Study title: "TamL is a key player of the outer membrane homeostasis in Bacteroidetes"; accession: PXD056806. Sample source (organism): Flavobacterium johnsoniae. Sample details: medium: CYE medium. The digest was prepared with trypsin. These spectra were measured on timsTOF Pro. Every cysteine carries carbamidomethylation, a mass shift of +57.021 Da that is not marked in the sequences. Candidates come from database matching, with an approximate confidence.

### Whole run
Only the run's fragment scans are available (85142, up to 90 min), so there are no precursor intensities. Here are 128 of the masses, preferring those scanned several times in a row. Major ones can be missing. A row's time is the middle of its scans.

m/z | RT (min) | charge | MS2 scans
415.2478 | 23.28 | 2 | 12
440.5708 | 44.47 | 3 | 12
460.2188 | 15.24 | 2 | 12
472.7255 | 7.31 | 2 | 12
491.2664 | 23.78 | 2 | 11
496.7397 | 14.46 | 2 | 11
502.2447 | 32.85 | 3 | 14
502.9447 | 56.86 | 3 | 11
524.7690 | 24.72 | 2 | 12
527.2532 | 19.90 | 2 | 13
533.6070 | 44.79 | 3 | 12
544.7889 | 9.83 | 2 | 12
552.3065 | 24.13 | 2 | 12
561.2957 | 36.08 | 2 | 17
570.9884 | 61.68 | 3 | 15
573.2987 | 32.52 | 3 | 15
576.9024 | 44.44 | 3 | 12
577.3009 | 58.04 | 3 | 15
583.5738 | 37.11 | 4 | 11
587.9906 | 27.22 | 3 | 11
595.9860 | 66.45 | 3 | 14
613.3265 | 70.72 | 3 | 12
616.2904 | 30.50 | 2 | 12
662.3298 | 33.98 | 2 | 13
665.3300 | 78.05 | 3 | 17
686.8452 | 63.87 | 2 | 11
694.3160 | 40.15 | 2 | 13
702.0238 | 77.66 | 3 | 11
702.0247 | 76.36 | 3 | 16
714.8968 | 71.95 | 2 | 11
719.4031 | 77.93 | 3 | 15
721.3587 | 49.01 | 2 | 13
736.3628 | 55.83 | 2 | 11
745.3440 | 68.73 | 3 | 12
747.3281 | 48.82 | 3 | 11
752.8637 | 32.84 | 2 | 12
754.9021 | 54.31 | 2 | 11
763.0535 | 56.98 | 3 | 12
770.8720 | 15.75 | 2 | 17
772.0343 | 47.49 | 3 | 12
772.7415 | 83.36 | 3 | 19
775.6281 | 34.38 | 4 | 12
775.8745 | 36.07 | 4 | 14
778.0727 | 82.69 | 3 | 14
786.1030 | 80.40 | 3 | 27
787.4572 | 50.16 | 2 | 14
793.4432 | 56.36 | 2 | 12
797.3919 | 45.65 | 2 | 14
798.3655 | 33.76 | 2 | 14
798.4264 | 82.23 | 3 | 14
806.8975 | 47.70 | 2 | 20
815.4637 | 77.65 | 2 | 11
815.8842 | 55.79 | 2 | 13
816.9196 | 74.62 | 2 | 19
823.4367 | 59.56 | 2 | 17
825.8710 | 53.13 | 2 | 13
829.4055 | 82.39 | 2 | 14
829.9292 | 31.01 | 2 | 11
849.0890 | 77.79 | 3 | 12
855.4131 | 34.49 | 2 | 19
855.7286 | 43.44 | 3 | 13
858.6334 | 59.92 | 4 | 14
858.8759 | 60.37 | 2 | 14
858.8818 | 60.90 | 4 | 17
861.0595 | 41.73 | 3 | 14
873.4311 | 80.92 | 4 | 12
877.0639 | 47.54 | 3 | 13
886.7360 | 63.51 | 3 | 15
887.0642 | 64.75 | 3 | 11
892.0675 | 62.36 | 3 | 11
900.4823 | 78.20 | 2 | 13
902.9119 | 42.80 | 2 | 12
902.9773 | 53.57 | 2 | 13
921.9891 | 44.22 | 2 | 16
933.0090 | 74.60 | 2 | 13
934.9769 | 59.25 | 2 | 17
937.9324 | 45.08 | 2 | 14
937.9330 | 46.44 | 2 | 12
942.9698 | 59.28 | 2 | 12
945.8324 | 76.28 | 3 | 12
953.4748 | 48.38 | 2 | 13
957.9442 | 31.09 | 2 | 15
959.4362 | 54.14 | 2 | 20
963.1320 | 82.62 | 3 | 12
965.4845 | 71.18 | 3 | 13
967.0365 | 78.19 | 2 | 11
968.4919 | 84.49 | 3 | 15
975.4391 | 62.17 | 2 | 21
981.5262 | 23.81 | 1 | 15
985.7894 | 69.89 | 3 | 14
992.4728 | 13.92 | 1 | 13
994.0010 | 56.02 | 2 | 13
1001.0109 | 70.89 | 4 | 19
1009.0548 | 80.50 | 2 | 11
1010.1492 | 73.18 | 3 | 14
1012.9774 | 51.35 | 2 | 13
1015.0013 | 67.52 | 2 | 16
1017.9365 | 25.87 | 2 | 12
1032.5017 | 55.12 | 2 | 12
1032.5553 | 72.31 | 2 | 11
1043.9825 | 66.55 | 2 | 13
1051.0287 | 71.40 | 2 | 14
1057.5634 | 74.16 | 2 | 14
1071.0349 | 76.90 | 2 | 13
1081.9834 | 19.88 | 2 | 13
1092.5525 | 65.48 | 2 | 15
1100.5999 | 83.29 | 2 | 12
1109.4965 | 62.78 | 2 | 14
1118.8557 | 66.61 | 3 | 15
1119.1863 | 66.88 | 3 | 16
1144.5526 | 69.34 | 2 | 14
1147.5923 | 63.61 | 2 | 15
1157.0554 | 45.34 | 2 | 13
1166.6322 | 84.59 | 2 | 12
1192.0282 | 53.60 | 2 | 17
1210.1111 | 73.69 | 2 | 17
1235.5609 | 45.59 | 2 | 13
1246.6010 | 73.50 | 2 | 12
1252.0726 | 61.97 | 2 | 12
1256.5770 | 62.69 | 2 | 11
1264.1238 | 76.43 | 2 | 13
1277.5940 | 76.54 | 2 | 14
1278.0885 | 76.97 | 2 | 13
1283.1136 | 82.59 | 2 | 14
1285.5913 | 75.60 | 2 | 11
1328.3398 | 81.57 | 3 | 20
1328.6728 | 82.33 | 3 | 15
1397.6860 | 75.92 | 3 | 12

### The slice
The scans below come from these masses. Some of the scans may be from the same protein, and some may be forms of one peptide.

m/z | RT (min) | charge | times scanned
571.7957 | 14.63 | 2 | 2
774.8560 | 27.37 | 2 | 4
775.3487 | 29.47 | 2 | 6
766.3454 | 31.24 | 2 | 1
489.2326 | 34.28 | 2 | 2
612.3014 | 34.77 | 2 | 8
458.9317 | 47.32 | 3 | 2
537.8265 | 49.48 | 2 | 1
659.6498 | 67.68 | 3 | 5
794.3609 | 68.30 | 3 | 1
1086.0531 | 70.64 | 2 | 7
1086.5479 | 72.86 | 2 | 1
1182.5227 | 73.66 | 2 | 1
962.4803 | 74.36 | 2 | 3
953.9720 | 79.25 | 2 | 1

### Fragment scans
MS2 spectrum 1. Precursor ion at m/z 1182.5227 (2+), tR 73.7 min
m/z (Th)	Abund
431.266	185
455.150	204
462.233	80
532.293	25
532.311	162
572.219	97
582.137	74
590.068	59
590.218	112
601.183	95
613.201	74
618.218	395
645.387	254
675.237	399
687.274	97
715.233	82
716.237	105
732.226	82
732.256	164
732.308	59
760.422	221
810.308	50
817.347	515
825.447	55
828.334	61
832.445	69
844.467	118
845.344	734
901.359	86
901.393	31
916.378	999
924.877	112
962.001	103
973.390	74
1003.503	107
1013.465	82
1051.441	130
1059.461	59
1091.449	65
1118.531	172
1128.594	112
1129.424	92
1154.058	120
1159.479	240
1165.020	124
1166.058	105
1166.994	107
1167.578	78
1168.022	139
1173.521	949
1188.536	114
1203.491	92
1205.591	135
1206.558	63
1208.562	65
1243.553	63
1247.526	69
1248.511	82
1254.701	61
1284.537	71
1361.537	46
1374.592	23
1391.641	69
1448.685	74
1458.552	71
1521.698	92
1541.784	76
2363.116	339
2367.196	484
Putative peptide: [Gln->pyro-Glu]-QGNGDYGGIAGWSDDGADITNAVK
Certainty: firm, 99%
Protein: GldJ (gldJ, Q8KRM8)
Annotation:
- y4, 431.266
- b5, 455.150
- y5, 532.311
- a6, 590.218
- b6-NH3, 601.183
- b6, 618.218
- y6, 645.387
- b7, 675.237
- b8-NH3, 715.233
- b8, 732.256
- y7, 760.422
- a9, 817.347
- b9, 845.344
- b10, 916.378
- b11, 973.390
- y10, 1003.503
- y11, 1118.531
- b12, 1159.479
- precursor-H2O++, 1173.521
- y12-NH3, 1188.536
- b14, 1361.537
- y13-NH3, 1374.592
- y13, 1391.641
- y14, 1448.685
- b15-H2O, 1458.552

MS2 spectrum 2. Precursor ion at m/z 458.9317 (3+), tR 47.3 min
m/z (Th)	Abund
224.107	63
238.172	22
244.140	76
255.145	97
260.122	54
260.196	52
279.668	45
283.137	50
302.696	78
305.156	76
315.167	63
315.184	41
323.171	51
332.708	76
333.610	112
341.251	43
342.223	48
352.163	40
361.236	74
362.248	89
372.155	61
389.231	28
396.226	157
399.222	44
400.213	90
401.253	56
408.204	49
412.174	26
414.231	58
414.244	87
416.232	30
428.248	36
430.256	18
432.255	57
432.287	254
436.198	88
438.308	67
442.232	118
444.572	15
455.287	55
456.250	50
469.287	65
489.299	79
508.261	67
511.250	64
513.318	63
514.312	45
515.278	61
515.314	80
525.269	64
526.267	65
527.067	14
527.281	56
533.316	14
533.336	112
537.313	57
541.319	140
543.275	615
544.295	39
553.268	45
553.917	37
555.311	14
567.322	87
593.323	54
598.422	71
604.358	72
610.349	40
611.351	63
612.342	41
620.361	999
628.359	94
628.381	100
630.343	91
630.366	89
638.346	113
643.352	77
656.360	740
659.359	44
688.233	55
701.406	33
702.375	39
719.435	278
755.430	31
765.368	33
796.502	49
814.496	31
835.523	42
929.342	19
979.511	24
Putative peptide: DGKIEIVSTATIK
Certainty: firm, 99%
Protein: GldJ (gldJ, Q8KRM8)
Annotation:
- internal-STA, 260.122
- y2, 260.196
- b3-H2O, 283.137
- b4-H2O, 396.226
- b4, 414.231
- internal-GKIE, 428.248
- y4, 432.287
- internal-IEIV, 455.287
- a5, 515.278
- y5-H2O, 515.314
- b5-H2O, 525.269
- y5, 533.336
- b5, 543.275
- y6, 620.361
- b6-H2O, 638.346
- b6, 656.360
- y7-H2O, 701.406
- y7, 719.435
- b7, 755.430
- y8-H2O, 814.496

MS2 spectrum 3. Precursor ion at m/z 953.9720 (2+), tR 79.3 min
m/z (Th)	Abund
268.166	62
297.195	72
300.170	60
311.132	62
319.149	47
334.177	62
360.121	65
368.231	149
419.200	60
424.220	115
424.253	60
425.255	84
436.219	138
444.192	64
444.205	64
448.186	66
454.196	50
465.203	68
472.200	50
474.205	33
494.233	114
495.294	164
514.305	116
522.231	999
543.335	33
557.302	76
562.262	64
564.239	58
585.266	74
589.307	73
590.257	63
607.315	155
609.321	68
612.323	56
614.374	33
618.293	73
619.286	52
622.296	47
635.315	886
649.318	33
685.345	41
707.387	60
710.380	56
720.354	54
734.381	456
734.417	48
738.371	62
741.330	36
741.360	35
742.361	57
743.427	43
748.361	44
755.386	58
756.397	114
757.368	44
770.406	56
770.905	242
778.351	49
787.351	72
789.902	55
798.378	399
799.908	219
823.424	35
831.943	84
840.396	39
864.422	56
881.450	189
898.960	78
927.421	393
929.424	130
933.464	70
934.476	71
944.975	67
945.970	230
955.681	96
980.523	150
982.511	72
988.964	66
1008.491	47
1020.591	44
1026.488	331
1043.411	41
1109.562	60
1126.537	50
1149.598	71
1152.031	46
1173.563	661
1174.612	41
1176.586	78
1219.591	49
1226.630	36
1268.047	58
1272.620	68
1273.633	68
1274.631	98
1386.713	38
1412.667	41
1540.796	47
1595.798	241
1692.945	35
Putative peptide: [Gln->pyro-Glu]-QQAGPGLVFVEGGTFTMGK
Certainty: firm, 99%
Protein: GldJ (gldJ, Q8KRM8)
Annotation:
- internal-PGL, 268.166
- b3, 311.132
- y4-NH3, 419.200
- y4, 436.219
- b5-NH3, 448.186
- b5, 465.203
- a6, 494.233
- internal-PGLVF, 514.305
- b6, 522.231
- a7, 607.315
- b7-NH3, 618.293
- b7, 635.315
- b8, 734.381
- y7, 741.360
- y15++, 770.406
- y16-H2O++, 789.902
- y8, 798.378
- b9-NH3, 864.422
- b9, 881.450
- y9, 927.421
- precursor-H2O++, 944.975
- b10, 980.523
- y10-H2O, 1008.491
- y10, 1026.488
- b11, 1109.562
- y11, 1173.563
- y12, 1272.620
- y12 iso1, 1273.633
- y12 iso2, 1274.631

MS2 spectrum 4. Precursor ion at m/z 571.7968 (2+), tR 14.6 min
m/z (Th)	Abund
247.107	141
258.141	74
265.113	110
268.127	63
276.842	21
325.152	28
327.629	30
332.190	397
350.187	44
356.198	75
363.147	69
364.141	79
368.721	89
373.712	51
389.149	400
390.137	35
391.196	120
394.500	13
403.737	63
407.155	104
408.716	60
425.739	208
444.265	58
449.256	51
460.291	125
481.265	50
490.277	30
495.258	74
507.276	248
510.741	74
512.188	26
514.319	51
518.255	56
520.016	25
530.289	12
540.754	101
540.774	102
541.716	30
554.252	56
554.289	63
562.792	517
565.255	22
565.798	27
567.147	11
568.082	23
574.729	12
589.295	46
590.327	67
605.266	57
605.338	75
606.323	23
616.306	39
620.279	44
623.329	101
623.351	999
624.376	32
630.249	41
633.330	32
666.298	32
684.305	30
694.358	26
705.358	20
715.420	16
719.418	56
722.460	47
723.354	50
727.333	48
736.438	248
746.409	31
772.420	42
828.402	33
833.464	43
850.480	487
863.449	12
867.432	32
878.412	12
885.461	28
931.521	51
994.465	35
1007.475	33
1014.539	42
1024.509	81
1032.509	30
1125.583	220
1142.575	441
Putative peptide: EYNIYKGQK
Certainty: firm, 99%
Protein: GldJ (gldJ, Q8KRM8)
Annotation:
- y2-NH3, 258.141
- a2, 265.113
- y3, 332.190
- y6++, 368.721
- b3-H2O, 389.149
- b3-NH3, 390.137
- internal-YNI, 391.196
- b3, 407.155
- y7++, 425.739
- y4, 460.291
- y8++, 507.276
- precursor-H2O++, 562.792
- y5-NH3, 606.323
- y5, 623.351
- y6-NH3, 719.418
- y6, 736.438
- y7-NH3, 833.464
- y7, 850.480

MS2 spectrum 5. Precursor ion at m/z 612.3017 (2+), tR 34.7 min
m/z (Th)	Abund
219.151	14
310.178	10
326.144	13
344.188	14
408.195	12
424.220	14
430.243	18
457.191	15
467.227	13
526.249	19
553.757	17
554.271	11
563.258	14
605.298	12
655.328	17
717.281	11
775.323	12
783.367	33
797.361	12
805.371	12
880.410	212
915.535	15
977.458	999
Putative peptide: VFPPTEENYK
Certainty: firm, 99%
Protein: GldJ (gldJ, Q8KRM8)
Annotation:
- a2, 219.151
- y2, 310.178
- y3, 424.220
- y9-H2O++, 553.757
- y6, 783.367
- y7, 880.410
- y8, 977.458

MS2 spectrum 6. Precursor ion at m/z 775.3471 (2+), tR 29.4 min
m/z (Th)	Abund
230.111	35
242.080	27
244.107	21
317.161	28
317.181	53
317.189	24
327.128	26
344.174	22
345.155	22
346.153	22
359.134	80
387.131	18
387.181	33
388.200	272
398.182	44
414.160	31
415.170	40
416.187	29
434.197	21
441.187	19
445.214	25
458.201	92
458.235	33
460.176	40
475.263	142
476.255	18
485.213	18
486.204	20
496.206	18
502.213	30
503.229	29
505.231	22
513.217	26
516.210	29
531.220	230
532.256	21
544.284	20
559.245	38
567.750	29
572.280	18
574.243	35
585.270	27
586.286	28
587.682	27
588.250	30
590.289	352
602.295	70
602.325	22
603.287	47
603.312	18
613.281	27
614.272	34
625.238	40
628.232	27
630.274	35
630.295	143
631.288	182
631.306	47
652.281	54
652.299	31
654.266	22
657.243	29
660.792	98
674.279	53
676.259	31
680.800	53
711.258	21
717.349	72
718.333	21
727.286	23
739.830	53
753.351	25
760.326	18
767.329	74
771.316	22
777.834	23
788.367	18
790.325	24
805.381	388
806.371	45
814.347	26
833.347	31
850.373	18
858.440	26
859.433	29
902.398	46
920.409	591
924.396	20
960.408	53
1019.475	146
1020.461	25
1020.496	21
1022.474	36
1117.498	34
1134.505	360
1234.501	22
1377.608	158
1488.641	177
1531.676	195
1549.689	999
Putative peptide: ATGWDVDSQN[Deamidated]GTAAR
Certainty: firm, 99%
Protein: GldJ (gldJ, Q8KRM8)
Annotation:
- b3, 230.111
- internal-GW, 244.107
- y3, 317.189
- internal-TGW, 345.155
- internal-GWD, 359.134
- b4-H2O, 398.182
- internal-GWDV, 458.201
- y5-NH3, 458.235
- y5, 475.263
- a5, 503.229
- internal-WDVD, 516.210
- b5, 531.220
- y11-NH3++, 559.245
- y11++, 567.750
- y6-H2O, 572.280
- y6, 590.289
- a6, 602.295
- b6, 630.295
- y12-NH3++, 652.281
- y12++, 660.792
- y13-NH3++, 680.800
- y14++, 739.830
- y8, 805.381
- y9-H2O, 902.398
- y9, 920.409
- b9, 960.408
- y10, 1019.475
- y11, 1134.505
- y13, 1377.608
- precursor, 1549.689

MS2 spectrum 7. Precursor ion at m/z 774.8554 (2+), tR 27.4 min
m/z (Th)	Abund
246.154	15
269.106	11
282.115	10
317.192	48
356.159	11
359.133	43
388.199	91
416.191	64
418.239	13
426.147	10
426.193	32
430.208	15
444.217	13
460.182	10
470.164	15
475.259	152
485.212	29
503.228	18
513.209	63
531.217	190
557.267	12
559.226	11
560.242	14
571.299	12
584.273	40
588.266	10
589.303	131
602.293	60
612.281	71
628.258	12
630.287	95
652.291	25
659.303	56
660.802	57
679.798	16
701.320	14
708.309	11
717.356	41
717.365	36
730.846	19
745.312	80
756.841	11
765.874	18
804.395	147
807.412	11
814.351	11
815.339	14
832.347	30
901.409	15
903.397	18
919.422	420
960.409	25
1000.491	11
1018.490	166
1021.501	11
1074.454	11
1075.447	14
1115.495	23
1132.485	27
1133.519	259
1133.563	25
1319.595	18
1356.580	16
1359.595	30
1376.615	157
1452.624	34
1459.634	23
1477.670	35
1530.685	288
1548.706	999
Against scan 6, this peptide measures about 0.98 Da lighter. Shared peaks include that scan's b5, b6, b9, y3 and y5. Shifted by that mass: scan 6's y6 to 589.303, y8 to 804.395, y9 to 919.422, y10 to 1018.490, y11 to 1133.519.
Putative peptide: ATGWDVDSQNGTAAR
Certainty: firm, 99%
Protein: GldJ (gldJ, Q8KRM8)
Annotation:
- y2, 246.154
- y3, 317.192
- internal-GWD, 359.133
- a4, 388.199
- b4, 416.191
- y4, 418.239
- internal-TGWD, 460.182
- y5, 475.259
- b5-H2O, 513.209
- b5, 531.217
- y6-H2O, 571.299
- y6, 589.303
- a6, 602.293
- b6-H2O, 612.281
- b6, 630.287
- y13-H2O++, 679.798
- y7, 717.365
- b7, 745.312
- y8, 804.395
- b8, 832.347
- y9-H2O, 901.409
- y9, 919.422
- b9, 960.409
- y10-H2O, 1000.491
- y10, 1018.490
- b10, 1074.454
- y11-H2O, 1115.495
- y11, 1133.519
- y12, 1319.595
- b14-H2O, 1356.580
- y13-NH3, 1359.595
- y13, 1376.615
- y14-H2O, 1459.634
- y14, 1477.670
- precursor, 1548.706

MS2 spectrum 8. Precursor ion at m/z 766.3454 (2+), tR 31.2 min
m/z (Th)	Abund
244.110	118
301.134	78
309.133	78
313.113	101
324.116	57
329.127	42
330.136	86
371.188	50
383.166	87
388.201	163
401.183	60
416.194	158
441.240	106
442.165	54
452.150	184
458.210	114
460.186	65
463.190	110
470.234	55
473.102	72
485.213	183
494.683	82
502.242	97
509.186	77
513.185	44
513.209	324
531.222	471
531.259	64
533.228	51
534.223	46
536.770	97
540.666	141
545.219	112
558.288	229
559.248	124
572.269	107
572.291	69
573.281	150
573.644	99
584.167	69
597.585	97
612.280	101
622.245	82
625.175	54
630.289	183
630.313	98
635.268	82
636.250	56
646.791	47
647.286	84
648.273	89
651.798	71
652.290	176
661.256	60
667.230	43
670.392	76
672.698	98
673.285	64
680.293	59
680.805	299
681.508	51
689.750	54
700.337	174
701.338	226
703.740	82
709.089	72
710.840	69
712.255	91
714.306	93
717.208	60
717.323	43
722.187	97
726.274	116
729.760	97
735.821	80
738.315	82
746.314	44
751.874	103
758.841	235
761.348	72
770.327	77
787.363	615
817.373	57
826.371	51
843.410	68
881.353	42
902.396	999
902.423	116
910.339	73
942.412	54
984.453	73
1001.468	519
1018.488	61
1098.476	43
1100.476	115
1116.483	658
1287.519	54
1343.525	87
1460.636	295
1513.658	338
Against scan 7, the neutral mass is about 17.02 Da lighter. The peaks in common include scan 7's b4, b5 and b6. Moved by the same mass: scan 7's y6 to 572.269, y7 to 700.337, y8 to 787.363, y9 to 902.396, y10 to 1001.468.
Putative peptide: ATGWDVDSQN[Ammonia-loss]GTAAR
Certainty: tentative, 50%
Other contenders: ATGWDVDSQ[Ammonia-loss]NGTAAR (speculative, 15%); none of these (speculative, 35%)
The fragments leave the site open.
Protein: GldJ (gldJ, Q8KRM8), if the peptide is right
Annotation, taking the likeliest candidate:
- internal-SQN[Ammonia-loss], 313.113
- a4, 388.201
- internal-WDV, 401.183
- b4, 416.194
- internal-TGWD, 460.186
- b5-H2O, 513.209
- b5, 531.222
- y6, 572.269
- b6-H2O, 612.280
- b6, 630.289
- y12++, 651.798
- y13++, 680.293
- y7, 700.337
- y8, 787.363
- y9, 902.396
- b9-H2O, 942.412
- y10-NH3, 984.453
- y10, 1001.468
- y11-H2O, 1098.476
- y11, 1116.483
- y14, 1460.636

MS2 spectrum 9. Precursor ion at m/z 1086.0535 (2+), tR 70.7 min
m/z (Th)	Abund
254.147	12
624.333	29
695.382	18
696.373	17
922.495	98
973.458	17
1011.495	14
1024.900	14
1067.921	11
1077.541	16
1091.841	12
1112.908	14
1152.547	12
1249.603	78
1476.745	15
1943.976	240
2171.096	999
Putative peptide: NLPGEIAQVPVDEQETYLR
Certainty: good, 90%
Protein: GldJ (gldJ, Q8KRM8)
Annotation:
- b6, 624.333
- b7, 695.382
- b9, 922.495
- precursor-NH3++, 1077.541
- y9, 1152.547
- y10, 1249.603
- y12, 1476.745
- y17, 1943.976
- precursor, 2171.096

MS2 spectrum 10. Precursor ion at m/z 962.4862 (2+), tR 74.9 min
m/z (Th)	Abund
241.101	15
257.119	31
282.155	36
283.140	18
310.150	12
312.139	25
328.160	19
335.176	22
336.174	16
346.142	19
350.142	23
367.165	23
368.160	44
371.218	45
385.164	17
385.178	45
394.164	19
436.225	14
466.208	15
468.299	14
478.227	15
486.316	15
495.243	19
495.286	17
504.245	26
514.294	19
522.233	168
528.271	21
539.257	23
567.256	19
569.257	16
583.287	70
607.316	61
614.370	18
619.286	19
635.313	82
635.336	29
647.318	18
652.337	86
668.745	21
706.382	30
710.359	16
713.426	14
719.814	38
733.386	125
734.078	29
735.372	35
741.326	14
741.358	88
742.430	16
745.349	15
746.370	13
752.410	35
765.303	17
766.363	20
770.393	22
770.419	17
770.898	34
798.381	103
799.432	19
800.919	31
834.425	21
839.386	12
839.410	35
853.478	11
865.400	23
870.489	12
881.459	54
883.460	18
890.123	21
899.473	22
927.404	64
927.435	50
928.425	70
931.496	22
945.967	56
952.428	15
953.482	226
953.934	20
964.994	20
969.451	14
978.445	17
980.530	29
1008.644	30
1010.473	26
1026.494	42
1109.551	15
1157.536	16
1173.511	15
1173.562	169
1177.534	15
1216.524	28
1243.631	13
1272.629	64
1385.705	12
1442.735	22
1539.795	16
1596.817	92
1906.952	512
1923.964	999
Compared with scan 3, this peptide measures about 17.03 Da heavier. Recurring here: scan 3's y4, y7, y8, y9, y10, y11, y12 and y15++. Shifted by that mass: scan 3's b3 to 328.160, b6 to 539.257, b7 to 652.337.
Putative peptide: QQAGPGLVFVEGGTFTMGK
Certainty: firm, 99%
Protein: GldJ (gldJ, Q8KRM8)
Annotation:
- internal-AGPG, 283.140
- b3-H2O, 310.150
- b3, 328.160
- y3, 335.176
- b4-H2O, 367.165
- b4-NH3, 368.160
- b4, 385.178
- y4, 436.225
- b6-NH3, 522.233
- b6, 539.257
- y5, 583.287
- b7-NH3, 635.313
- b7, 652.337
- b8-H2O, 733.386
- y7, 741.358
- y15++, 770.393
- y15++ iso1, 770.898
- y8, 798.381
- y17++, 834.425
- b9-NH3, 881.459
- y9, 927.435
- precursor-H2O++, 953.482
- b10-NH3, 980.530
- y10, 1026.494
- b11-NH3, 1109.551
- y11, 1173.562
- y12, 1272.629
- y13, 1385.705
- y14, 1442.735
- y15, 1539.795
- y16, 1596.817
- precursor, 1923.964

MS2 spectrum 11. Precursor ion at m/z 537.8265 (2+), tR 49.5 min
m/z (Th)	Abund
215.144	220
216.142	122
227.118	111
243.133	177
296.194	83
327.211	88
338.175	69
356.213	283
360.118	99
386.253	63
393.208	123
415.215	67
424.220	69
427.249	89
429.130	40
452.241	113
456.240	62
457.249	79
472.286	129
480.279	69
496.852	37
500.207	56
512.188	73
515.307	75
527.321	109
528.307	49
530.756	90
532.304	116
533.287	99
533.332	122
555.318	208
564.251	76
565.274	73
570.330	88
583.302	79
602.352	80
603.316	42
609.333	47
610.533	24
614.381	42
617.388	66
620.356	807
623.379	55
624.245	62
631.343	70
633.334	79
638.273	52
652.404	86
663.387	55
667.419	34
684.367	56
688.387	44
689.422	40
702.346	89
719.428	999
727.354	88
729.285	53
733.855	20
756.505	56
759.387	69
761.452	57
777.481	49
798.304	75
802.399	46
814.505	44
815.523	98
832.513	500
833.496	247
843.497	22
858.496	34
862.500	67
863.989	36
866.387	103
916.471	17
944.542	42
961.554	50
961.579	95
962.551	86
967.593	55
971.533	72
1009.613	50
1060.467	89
Relative to scan 2, this peptide measures about 300.13 Da lighter. Shared peaks include that scan's y5, y6 and y7. Moved by the same mass: scan 2's b5 to 243.133 (b2 here).
Putative peptide: IEIVSTATIK
Certainty: firm, 99%
Protein: GldJ (gldJ, Q8KRM8)
Annotation:
- b2, 243.133
- b3, 356.213
- y5, 533.332
- y6-H2O, 602.352
- y6, 620.356
- y7, 719.428
- y8-H2O, 814.505
- y8, 832.513
- y9, 961.554

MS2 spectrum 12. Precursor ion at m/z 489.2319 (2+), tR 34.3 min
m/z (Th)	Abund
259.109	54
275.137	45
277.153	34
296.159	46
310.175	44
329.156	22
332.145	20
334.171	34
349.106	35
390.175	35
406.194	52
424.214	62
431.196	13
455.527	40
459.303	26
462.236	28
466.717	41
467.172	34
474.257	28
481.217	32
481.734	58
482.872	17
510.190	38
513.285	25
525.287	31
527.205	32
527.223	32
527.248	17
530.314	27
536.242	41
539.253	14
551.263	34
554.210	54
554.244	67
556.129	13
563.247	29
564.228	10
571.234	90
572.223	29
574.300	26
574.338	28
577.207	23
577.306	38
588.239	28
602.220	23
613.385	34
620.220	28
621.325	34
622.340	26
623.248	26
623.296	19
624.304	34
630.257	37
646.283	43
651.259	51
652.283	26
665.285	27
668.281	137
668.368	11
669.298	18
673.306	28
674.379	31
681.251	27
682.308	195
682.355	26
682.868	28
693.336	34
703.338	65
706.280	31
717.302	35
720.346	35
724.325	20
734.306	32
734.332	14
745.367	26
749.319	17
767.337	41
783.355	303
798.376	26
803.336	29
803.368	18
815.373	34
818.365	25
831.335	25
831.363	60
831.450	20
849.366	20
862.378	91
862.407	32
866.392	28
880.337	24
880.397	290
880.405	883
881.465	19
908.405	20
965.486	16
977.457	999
Compared with scan 5, the neutral mass is about 246.14 Da lighter. Shared peaks include that scan's y2, y3, y6 and y7.
Putative peptide: PPTEENYK
Certainty: firm, 98%
Protein: GldJ (gldJ, Q8KRM8)
Annotation:
- b3, 296.159
- y2, 310.175
- y3, 424.214
- b5-H2O, 536.242
- b5, 554.244
- internal-PTEEN, 571.234
- b6-NH3, 651.259
- y5-NH3, 665.285
- b6, 668.281
- y5, 682.308
- y6, 783.355
- b7, 831.363
- y7-H2O, 862.407
- y7, 880.405
- precursor, 977.457

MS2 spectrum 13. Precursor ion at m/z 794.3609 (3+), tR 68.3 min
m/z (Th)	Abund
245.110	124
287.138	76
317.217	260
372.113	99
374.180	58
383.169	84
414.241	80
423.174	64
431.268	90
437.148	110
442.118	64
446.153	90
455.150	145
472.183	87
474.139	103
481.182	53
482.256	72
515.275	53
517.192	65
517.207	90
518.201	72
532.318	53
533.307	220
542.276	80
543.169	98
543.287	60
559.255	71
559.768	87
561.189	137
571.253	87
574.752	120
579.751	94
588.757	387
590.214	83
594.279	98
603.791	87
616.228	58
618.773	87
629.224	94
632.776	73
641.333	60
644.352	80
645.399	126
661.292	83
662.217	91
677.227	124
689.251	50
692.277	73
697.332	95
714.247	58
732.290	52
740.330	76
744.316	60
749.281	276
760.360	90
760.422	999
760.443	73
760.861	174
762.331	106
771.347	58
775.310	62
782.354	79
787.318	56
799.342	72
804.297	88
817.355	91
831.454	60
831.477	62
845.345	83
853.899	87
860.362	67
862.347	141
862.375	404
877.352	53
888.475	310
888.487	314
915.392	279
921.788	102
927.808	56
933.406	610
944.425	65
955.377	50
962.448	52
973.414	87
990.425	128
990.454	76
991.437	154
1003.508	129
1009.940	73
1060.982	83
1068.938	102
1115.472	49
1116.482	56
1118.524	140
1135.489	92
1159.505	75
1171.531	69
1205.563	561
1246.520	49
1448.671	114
Relative to scan 1, this peptide measures about 17.03 Da heavier. Recurring here: that scan's y4, y5, y6, y7, y10, y11 and y14. Shifted by that mass: scan 1's b5 to 472.183, b7 to 692.277, b8 to 749.281, b9 to 862.375, b10 to 933.406.
Putative peptide: QGNGDYGGIAGWSDDGADITNAVK
Certainty: firm, 99%
Protein: GldJ (gldJ, Q8KRM8)
Annotation:
- internal-TNA, 287.138
- y3, 317.217
- y4-NH3, 414.241
- y4, 431.268
- b5-NH3, 455.150
- b5, 472.183
- y5-NH3, 515.275
- y5, 532.318
- y11++, 559.768
- y12-H2O++, 594.279
- y6, 645.399
- b7, 692.277
- b8, 749.281
- y15++, 760.360
- y7, 760.422
- y8, 831.454
- b9-NH3, 845.345
- b9, 862.375
- y9, 888.475
- b10-H2O, 915.392
- b10, 933.406
- b11-NH3, 973.414
- b11, 990.425
- b11 iso1, 991.437
- y10, 1003.508
- y11, 1118.524
- y12, 1205.563
- b13-NH3, 1246.520
- y14, 1448.671

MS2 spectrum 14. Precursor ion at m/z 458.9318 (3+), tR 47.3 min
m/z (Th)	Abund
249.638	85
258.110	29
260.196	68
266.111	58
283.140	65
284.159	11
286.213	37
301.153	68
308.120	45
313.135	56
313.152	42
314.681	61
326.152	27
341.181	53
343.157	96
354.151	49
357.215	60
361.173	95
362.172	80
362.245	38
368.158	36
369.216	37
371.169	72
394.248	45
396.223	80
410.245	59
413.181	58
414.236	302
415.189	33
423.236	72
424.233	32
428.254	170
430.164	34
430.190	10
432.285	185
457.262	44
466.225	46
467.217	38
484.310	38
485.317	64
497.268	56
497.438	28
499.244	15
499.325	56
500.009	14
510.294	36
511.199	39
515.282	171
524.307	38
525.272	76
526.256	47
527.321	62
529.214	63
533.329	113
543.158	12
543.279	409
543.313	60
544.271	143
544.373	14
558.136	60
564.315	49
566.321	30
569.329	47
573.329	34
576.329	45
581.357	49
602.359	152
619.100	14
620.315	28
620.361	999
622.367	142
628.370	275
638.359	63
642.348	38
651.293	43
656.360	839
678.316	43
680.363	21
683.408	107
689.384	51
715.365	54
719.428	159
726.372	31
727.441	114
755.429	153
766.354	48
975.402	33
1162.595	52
The same precursor as scan 2 and at about the same time. Recurring here: scan 2's b5, b6, b7, y2, y4, y5, y6 and y7.
Putative peptide: DGKIEIVSTATIK
Certainty: firm, 99%
Protein: GldJ (gldJ, Q8KRM8)
Annotation:
- y2, 260.196
- b3-H2O, 283.140
- b3, 301.153
- internal-STAT, 361.173
- b7-H2O++, 369.216
- b4-H2O, 396.223
- b4, 414.236
- y4, 432.285
- internal-KIEI, 484.310
- a5, 515.282
- b5-H2O, 525.272
- b5-NH3, 526.256
- y5, 533.329
- b5, 543.279
- y6-H2O, 602.359
- y6, 620.361
- a6, 628.370
- b6-H2O, 638.359
- b6, 656.360
- y7, 719.428
- b7, 755.429

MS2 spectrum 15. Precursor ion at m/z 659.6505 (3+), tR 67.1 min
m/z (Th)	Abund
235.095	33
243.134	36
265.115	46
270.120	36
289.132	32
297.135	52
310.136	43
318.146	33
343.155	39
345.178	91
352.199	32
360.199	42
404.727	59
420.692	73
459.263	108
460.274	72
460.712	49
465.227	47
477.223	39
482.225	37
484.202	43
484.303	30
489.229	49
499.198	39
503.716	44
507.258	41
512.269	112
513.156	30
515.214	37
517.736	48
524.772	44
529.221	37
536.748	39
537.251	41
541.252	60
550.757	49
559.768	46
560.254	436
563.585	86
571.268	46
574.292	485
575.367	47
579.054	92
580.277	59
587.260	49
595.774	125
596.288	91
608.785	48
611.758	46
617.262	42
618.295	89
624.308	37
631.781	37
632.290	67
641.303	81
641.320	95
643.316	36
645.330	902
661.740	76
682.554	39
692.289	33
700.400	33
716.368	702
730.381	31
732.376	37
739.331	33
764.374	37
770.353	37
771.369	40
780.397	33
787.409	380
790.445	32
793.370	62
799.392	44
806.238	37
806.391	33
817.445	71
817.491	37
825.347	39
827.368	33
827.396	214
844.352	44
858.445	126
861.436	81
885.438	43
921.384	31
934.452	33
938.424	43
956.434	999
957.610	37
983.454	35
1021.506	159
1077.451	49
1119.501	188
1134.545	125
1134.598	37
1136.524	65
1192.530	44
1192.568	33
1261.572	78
Putative peptide: LPTEAEWEYAAAADVGQR
Certainty: firm, 99%
Protein: GldJ (gldJ, Q8KRM8)
Annotation:
- y3, 360.199
- y4, 459.263
- b5, 512.269
- y5, 574.292
- b6, 641.320
- y6, 645.330
- y7, 716.368
- y8, 787.409
- b7, 827.396
- y9, 858.445
- b8-H2O, 938.424
- b8, 956.434
- y10, 1021.506
- b9, 1119.501
- b11, 1261.572

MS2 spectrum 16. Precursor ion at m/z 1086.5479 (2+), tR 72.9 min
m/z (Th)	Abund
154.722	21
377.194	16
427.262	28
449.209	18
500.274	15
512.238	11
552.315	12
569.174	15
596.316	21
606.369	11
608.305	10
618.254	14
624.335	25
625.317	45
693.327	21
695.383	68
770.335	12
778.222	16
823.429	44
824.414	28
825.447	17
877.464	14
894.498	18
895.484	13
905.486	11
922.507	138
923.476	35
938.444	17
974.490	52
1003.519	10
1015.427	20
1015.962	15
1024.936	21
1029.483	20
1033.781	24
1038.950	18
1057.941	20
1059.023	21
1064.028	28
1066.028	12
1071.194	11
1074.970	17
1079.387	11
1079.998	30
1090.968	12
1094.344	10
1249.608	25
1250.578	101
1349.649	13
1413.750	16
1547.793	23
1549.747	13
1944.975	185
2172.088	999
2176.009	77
Putative peptide: NLPGEIAQVPVDEQETYLR via the M+1 peak
Certainty: speculative, 20%
Other contenders: NLPGEIAQVPVDEQ[Deamidated]ETYLR (speculative, 20%); N[Deamidated]LPGEIAQVPVDEQETYLR (speculative, 15%); NLPGEIAQ[Deamidated]VPVDEQETYLR (speculative, 5%); none of these (tentative, 40%)
Protein: GldJ (gldJ, Q8KRM8), if the peptide is right
Annotation, taking the likeliest candidate:
- y4, 552.315
- b6, 624.335
- y10++, 625.317
- b7, 695.383
- b8, 823.429
- b9-NH3, 905.486
- b9, 922.507
- y7, 938.444
- y10, 1249.608
- y13, 1547.793

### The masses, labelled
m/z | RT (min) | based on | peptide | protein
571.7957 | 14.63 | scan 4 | EYNIYKGQK | gldJ
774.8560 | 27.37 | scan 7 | ATGWDVDSQNGTAAR | gldJ
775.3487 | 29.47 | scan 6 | ATGWDVDSQN[Deamidated]GTAAR | gldJ
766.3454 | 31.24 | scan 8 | ATGWDVDSQN[Ammonia-loss]GTAAR (uncertain) | gldJ, if the peptide is right
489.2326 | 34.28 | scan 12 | PPTEENYK | gldJ
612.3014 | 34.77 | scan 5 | VFPPTEENYK | gldJ
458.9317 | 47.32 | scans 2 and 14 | DGKIEIVSTATIK | gldJ
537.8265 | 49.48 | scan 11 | IEIVSTATIK | gldJ
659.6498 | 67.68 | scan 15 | LPTEAEWEYAAAADVGQR | gldJ
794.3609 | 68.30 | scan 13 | QGNGDYGGIAGWSDDGADITNAVK | gldJ
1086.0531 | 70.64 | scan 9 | NLPGEIAQVPVDEQETYLR | gldJ
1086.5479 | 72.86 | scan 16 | NLPGEIAQVPVDEQETYLR via the M+1 peak (only a guess) | gldJ, if the peptide is right
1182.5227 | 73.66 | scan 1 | [Gln->pyro-Glu]-QGNGDYGGIAGWSDDGADITNAVK | gldJ
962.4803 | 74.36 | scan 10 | QQAGPGLVFVEGGTFTMGK | gldJ
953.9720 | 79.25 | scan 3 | [Gln->pyro-Glu]-QQAGPGLVFVEGGTFTMGK | gldJ

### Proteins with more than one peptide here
- Scans 1, 2, 3, 4, 5, 6, 7, 9, 10, 11, 12, 13, 14 and 15: 10 peptides of GldJ (gldJ, Q8KRM8). These scans cover residues 36-50, 56-74, 117-126, 268-294, 320-343, 394-406 and 419-437 of its 561 residues. Scans 8 and 16 may belong here too.